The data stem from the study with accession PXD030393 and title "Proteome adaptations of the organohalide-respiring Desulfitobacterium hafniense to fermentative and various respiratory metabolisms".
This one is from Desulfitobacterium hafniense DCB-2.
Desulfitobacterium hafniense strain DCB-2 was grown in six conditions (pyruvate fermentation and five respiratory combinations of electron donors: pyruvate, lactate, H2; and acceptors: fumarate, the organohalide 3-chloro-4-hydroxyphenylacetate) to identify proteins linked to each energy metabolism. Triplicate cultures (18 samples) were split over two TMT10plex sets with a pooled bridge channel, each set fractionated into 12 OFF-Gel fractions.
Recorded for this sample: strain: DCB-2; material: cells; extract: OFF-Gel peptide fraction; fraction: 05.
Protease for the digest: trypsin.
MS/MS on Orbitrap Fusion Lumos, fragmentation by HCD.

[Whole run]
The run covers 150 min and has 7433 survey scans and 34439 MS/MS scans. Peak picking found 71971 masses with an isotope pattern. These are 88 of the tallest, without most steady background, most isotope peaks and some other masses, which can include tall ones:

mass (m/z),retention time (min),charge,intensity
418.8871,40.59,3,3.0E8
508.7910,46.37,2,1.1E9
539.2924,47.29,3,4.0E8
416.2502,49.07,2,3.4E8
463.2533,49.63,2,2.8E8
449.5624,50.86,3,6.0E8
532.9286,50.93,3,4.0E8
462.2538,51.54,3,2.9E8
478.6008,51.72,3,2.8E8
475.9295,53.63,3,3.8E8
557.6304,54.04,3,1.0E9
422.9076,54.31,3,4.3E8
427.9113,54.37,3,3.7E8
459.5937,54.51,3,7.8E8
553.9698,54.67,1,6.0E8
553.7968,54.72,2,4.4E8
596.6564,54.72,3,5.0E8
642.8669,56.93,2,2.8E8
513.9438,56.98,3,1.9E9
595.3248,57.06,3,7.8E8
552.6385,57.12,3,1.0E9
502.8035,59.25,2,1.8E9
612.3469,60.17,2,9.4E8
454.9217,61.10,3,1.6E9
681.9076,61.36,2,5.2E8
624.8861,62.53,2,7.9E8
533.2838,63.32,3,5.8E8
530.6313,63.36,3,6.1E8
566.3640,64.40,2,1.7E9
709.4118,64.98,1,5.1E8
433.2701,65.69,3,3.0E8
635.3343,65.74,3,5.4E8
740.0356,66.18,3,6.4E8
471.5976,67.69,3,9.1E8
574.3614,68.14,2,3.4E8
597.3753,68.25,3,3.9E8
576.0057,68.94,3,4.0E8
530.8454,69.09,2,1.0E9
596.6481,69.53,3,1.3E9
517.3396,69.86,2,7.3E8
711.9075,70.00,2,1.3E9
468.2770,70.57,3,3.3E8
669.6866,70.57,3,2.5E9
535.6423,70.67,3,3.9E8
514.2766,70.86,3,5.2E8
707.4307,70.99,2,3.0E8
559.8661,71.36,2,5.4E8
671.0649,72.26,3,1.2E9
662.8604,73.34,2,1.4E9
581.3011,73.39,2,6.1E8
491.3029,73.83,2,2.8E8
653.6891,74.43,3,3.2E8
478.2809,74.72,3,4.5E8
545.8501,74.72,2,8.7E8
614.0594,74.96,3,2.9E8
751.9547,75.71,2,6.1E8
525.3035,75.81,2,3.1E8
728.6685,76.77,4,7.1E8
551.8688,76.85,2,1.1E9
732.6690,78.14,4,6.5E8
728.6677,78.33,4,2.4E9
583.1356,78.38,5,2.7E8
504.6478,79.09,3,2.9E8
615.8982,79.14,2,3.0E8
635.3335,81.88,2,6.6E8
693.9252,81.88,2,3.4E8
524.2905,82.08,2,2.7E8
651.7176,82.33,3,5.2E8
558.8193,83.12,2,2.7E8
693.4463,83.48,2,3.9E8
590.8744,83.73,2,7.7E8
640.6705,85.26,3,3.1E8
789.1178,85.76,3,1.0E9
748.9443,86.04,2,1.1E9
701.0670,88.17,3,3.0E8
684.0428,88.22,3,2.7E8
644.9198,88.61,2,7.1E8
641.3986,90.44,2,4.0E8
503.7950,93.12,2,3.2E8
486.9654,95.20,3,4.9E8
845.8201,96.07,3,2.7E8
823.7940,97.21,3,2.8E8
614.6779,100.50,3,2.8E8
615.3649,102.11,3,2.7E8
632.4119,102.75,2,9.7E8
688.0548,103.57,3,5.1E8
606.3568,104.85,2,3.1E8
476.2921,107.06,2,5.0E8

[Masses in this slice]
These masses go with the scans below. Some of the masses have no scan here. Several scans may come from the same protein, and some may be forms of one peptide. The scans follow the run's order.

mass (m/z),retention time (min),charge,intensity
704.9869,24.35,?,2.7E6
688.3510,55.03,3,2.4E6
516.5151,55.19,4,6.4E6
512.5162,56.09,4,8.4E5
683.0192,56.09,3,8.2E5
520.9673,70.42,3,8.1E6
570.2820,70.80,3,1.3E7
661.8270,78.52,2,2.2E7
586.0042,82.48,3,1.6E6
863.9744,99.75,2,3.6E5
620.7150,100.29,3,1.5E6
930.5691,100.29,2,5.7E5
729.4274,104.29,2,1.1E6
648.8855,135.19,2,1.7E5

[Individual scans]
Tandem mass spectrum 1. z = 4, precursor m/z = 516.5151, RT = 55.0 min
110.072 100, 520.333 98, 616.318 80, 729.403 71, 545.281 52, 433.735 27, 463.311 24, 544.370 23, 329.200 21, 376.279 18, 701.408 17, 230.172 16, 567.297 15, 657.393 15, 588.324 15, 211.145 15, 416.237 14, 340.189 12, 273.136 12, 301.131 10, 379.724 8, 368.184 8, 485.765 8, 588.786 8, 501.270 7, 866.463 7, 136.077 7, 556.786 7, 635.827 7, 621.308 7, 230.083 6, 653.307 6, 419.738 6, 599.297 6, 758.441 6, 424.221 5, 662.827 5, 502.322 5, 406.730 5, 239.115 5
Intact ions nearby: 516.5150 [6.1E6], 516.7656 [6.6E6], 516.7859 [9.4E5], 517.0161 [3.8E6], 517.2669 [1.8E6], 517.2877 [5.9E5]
Putative peptide: (tmt)-GEEALHYM(ox)ETHGSK(tmt) [very strong]
Annotation:
imm(H)	110.07
imm(Y)	136.08
whole tag	230.17
internal TH	239.12
internal HY-CO	273.14
internal HY	301.13
y4++	329.20
y1+	376.28
y5++	379.72
b2+	416.24
b6++	433.74
y2+	463.31
y3-H2O+	502.32
y3+	520.33
b3+	545.28
y8-CH4SO++	567.30
a4+	588.32
b8++	588.79
y8++	599.30
b4+	616.32
b9++	653.31
y4+	657.39
a5+	701.41
b5+	729.40
y5+	758.44
b6+	866.46

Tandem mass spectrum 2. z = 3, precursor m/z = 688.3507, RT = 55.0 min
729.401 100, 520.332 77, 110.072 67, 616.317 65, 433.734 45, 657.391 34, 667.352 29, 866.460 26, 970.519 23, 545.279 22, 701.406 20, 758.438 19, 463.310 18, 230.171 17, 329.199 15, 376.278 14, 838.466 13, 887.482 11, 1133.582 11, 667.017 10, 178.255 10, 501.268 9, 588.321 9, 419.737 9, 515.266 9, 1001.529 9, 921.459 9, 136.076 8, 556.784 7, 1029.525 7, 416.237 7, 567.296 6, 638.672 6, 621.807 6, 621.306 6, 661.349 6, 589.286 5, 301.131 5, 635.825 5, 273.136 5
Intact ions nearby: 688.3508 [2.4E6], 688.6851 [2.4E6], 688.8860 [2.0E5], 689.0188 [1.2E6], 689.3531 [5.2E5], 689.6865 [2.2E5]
Same neutral mass as scan 1, in a different charge state and at about the same time. Recurring here: scan 1's b6+, b6++, y1+, y2+, y3+, y4+, y4++ and y5+.
Putative peptide: (tmt)-GEEALHYM(ox)ETHGSK(tmt) [very strong]
Annotation:
imm(H)	110.07
imm(Y)	136.08
whole tag	230.17
internal HY-CO	273.14
internal HY	301.13
y4++	329.20
y1+	376.28
b2+	416.24
b6++	433.73
y2+	463.31
b7++	515.27
y3+	520.33
b3+	545.28
a4+	588.32
b4+	616.32
y4+	657.39
precursor-CH4SO+++	667.02
a5+	701.41
b5+	729.40
y5+	758.44
a6+	838.47
b6+	866.46
y6+	887.48
y7-CH4SO+	970.52
a7+	1001.53
b7+	1029.53
y8-CH4SO+	1133.58

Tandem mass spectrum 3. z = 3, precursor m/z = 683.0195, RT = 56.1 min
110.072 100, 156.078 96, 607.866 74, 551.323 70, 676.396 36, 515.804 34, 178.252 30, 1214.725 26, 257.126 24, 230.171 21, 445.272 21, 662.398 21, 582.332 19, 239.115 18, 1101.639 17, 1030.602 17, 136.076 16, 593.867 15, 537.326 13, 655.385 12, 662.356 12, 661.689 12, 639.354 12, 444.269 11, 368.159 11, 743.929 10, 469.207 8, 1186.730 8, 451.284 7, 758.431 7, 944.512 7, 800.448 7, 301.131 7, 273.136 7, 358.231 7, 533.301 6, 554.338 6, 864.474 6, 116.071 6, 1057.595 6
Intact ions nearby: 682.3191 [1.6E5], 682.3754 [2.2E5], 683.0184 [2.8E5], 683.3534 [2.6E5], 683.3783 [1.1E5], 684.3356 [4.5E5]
Putative peptide: (tmt)-QK(tmt)GEEALHYM(ox)ETH [very strong]
Annotation:
imm(H)	110.07
imm(Y)	136.08
y1+	156.08
whole tag	230.17
y2-H2O+	239.12
y2+	257.13
internal HY-CO	273.14
internal HY	301.13
b1+	358.23
y3-H2O+	368.16
b4++	451.28
y4-CH4SO+	469.21
b5++	515.80
b6++	551.32
b7++	607.87
precursor-CH4SO+++	661.69
b8++	676.40
b5+	1030.60
b6+	1101.64
a7+	1186.73
b7+	1214.73

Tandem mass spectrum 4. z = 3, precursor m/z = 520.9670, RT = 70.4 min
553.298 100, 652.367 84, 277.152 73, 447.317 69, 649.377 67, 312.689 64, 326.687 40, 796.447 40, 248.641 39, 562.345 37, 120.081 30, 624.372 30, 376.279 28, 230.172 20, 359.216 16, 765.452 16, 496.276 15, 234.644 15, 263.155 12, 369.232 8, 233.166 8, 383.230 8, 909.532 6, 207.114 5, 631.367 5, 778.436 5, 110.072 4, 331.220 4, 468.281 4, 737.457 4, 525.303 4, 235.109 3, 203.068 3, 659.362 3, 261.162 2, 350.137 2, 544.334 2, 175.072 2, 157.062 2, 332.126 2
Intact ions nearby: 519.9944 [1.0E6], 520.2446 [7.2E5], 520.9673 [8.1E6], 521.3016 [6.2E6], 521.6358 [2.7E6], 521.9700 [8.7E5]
Putative peptide: (tmt)-EHGVIFSDAK(tmt) [very strong]
Annotation:
imm(H)	110.07
imm(F)	120.08
internal SD-CO	175.07
internal SD	203.07
internal FS-CO	207.11
whole tag	230.17
internal IF-CO	233.17
internal FS	235.11
b2++	248.64
internal IF	261.16
b3++	277.15
b4++	326.69
a1+	331.22
internal FSD-H2O	332.13
internal FSD	350.14
b1+	359.22
y1+	376.28
b5++	383.23
y2+	447.32
a2+	468.28
b2+	496.28
a3+	525.30
y3-H2O+	544.33
b3+	553.30
y3+	562.35
a4+	624.37
y4-H2O+	631.37
y4+	649.38
b4+	652.37
a5+	737.46
b5+	765.45
y5-H2O+	778.44
y5+	796.45
y6+	909.53

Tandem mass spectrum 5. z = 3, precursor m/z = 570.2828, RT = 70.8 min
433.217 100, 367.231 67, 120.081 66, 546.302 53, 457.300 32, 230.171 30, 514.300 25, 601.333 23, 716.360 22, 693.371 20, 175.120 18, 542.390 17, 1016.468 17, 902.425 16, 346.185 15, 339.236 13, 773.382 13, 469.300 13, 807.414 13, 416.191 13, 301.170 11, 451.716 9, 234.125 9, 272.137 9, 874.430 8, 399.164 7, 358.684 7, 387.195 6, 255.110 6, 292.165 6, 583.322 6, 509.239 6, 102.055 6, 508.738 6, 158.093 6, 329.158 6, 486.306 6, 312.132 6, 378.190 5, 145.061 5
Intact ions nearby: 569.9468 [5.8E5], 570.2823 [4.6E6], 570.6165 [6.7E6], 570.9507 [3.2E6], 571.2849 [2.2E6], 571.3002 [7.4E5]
Putative peptide: (tmt)-HFSN(deam)GENFISGNR [very strong]
Annotation:
imm(E)	102.06
imm(F)	120.08
internal SG	145.06
y1-NH3+	158.09
y1+	175.12
whole tag	230.17
y2-NH3+	272.14
b3-H2O++	292.17
b3++	301.17
y3-NH3+	329.16
a1+	339.24
y3+	346.19
b4++	358.68
b1+	367.23
b5-H2O++	378.19
b5++	387.20
y4-NH3+	416.19
y4+	433.22
b6++	451.72
a2+	486.31
b7++	508.74
b7++ iso1	509.24
b2+	514.30
y5+	546.30
b3-H2O+	583.32
b3+	601.33
y6+	693.37
b4+	716.36
b5+	773.38
y7+	807.41
a6+	874.43
b6+	902.43
b7+	1016.47

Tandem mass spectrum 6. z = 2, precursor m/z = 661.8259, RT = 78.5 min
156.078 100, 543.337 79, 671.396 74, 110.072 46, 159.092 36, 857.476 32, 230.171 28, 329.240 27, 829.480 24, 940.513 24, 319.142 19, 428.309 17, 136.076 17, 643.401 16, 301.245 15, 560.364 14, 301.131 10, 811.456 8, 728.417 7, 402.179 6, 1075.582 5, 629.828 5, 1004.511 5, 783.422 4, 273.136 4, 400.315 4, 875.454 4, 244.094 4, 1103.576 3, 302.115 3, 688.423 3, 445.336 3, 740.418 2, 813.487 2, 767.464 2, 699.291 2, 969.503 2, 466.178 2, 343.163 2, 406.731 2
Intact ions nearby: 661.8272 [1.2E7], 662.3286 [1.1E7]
Putative peptide: (tmt)-VVDQWM(ox)YH [very strong]
Annotation:
imm(H)	110.07
imm(Y)	136.08
y1+	156.08
imm(W)	159.09
whole tag	230.17
internal DQ	244.09
y2-H2O+	301.13
a1+	301.25
y2+	319.14
b1+	329.24
internal VDQ	343.16
a2+	400.32
y3-CH4SO+	402.18
b2+	428.31
y3+	466.18
b3+	543.34
precursor-CH4SO++	629.83
a4+	643.40
b4+	671.40
a5+	829.48
b5+	857.48
b6-CH4SO+	940.51
b6+	1004.51
b7-CH4SO+	1103.58

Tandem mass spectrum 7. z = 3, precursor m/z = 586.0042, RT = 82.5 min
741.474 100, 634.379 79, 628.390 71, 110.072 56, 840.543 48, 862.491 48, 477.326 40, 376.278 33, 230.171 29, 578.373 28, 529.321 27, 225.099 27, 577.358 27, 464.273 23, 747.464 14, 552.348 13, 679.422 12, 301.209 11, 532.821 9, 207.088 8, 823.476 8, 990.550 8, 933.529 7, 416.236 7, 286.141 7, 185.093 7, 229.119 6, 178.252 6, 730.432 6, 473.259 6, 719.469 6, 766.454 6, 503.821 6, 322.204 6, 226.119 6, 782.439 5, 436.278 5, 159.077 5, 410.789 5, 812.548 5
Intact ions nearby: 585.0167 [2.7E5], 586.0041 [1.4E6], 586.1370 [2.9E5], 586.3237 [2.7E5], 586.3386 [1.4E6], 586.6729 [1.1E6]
Putative peptide: (tmt)-AYLGIDAGSTTTK(tmt) [very strong]
Annotation:
internal ID	229.12
whole tag	230.17
internal GID	286.14
b1+	301.21
y1+	376.28
a2+	436.28
b2+	464.27
y2+	477.33
b3+	577.36
y3+	578.37
b4+	634.38
y4+	679.42
a5+	719.47
b5+	747.46
y5+	766.45
y6+	823.48
b6+	862.49
b7+	933.53
b8+	990.55

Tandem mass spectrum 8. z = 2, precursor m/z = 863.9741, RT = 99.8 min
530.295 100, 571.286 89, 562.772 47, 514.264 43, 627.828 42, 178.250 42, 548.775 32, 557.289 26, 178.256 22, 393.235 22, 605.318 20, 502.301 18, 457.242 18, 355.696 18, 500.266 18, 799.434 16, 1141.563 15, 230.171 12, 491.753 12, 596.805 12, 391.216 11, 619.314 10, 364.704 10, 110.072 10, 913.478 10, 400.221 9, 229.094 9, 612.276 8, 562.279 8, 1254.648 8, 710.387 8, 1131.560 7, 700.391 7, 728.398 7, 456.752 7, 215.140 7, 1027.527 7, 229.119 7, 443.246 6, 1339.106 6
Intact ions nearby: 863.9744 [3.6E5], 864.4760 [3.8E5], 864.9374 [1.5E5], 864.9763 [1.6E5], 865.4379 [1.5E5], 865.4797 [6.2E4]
Putative peptide: (tmt)-YHPTANNNLVELL [very strong]
Annotation:
imm(H)	110.07
internal NN	229.09
internal VE	229.12
whole tag	230.17
b1+	393.24
b6++	457.24
a2+	502.30
b7++	514.26
b2+	530.30
b8-H2O++	562.28
b8-NH3++	562.77
b8++	571.29
internal PTANNN	612.28
b9-NH3++	619.31
b9++	627.83
b4-H2O+	710.39
b4+	728.40
b5+	799.43
b6+	913.48
b7+	1027.53
b8+	1141.56
b9+	1254.65

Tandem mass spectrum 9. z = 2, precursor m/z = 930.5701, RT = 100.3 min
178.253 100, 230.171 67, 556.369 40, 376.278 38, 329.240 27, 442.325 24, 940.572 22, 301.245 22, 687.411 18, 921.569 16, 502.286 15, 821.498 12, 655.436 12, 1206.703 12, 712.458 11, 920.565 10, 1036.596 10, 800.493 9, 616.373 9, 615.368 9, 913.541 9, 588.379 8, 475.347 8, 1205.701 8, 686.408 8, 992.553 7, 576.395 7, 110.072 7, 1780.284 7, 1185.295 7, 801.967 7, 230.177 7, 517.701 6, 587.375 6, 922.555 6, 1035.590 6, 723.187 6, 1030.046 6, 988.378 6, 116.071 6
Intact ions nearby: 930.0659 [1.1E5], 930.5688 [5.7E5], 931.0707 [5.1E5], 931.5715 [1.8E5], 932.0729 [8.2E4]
Putative peptide: (tmt)-VLNVGLDVGSTTVK(tmt) [very strong]
Annotation:
whole tag	230.17
a1+	301.25
b1+	329.24
y1+	376.28
b2+	442.33
y2+	475.35
b3+	556.37
y3+	576.40
b4+	655.44
b5+	712.46
y6+	821.50
y7+	920.57
precursor-H2O++	921.57
b7-H2O+	922.56
b7+	940.57
y8+	1035.59
y10+	1205.70
y10+ iso1	1206.70

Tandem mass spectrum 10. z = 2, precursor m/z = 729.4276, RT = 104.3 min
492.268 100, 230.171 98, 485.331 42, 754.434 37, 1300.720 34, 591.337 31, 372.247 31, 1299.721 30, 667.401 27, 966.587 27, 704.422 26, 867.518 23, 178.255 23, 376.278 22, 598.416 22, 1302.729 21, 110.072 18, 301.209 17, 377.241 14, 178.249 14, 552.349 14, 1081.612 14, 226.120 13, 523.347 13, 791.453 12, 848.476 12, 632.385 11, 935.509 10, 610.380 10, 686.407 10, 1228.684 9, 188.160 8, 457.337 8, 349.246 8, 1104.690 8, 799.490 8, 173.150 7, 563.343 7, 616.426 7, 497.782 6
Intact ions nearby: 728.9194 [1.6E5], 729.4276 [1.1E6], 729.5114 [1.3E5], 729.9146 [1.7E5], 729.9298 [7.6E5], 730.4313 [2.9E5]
Putative peptide: (tmt)-FDVLSGSFK(tmt) [very strong]
Annotation:
whole tag	230.17
a1+	349.25
y1+	376.28
b1+	377.24
b2+	492.27
y2+	523.35
a3+	563.34
b3+	591.34
y3+	610.38
y4+	667.40
b4-H2O+	686.41
b4+	704.42
y5+	754.43
b5+	791.45
b6+	848.48
y6+	867.52
b7+	935.51
y7+	966.59
y8+	1081.61

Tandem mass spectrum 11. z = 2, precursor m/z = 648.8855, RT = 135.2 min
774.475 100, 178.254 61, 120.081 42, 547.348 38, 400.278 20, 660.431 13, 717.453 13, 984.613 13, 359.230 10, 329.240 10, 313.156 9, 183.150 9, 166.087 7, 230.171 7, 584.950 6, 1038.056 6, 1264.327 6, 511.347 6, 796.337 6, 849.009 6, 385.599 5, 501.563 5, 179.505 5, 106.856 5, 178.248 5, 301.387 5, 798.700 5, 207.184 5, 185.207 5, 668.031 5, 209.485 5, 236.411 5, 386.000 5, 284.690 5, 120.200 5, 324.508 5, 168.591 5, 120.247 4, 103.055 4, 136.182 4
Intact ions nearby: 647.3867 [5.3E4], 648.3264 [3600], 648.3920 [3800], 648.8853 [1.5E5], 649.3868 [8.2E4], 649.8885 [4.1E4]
Putative peptide: (tmt)-VAFLGGPLFF [very strong]
Annotation:
imm(F)	120.08
y1+	166.09
whole tag	230.17
y2+	313.16
b1+	329.24
b2+	400.28
b3+	547.35
b4+	660.43
b5+	717.45
b6+	774.48
b8+	984.61

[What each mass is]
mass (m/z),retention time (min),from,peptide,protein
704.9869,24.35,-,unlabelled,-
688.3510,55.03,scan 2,(tmt)-GEEALHYM(ox)ETHGSK(tmt),CoA-substrate-specific enzyme activase (B8FYN3)
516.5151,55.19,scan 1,(tmt)-GEEALHYM(ox)ETHGSK(tmt),CoA-substrate-specific enzyme activase (B8FYN3)
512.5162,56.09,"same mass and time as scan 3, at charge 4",(tmt)-QK(tmt)GEEALHYM(ox)ETH,CoA-substrate-specific enzyme activase (B8FYN3)
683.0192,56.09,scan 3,(tmt)-QK(tmt)GEEALHYM(ox)ETH,CoA-substrate-specific enzyme activase (B8FYN3)
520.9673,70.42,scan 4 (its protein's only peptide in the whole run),(tmt)-EHGVIFSDAK(tmt),PF04016 domain protein (B8FUJ5) (rests on one peptide)
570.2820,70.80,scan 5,(tmt)-HFSN(deam)GENFISGNR,CoA-substrate-specific enzyme activase (B8FYN3)
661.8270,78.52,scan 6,(tmt)-VVDQWM(ox)YH,CoA-substrate-specific enzyme activase (B8FYN3)
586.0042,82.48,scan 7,(tmt)-AYLGIDAGSTTTK(tmt),CoA-substrate-specific enzyme activase (B8FYN3)
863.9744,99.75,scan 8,(tmt)-YHPTANNNLVELL,CoA-substrate-specific enzyme activase (B8FYN3)
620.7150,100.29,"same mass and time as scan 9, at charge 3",(tmt)-VLNVGLDVGSTTVK(tmt),CoA-substrate-specific enzyme activase (B8FYN3)
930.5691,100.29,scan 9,(tmt)-VLNVGLDVGSTTVK(tmt),CoA-substrate-specific enzyme activase (B8FYN3)
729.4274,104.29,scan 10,(tmt)-FDVLSGSFK(tmt),CoA-substrate-specific enzyme activase (B8FYN3)
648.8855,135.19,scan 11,(tmt)-VAFLGGPLFF,CoA-substrate-specific enzyme activase (B8FYN3)

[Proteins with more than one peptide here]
- Scans 1, 2, 3, 5, 6, 7, 8, 9, 10 and 11: 9 peptides of CoA-substrate-specific enzyme activase (Dhaf_2933, B8FYN3). These scans cover residues 4-17, 211-220, 320-332, 619-631, 840-855, 903-910, 1228-1240 and 1267-1275 of its 1415 residues.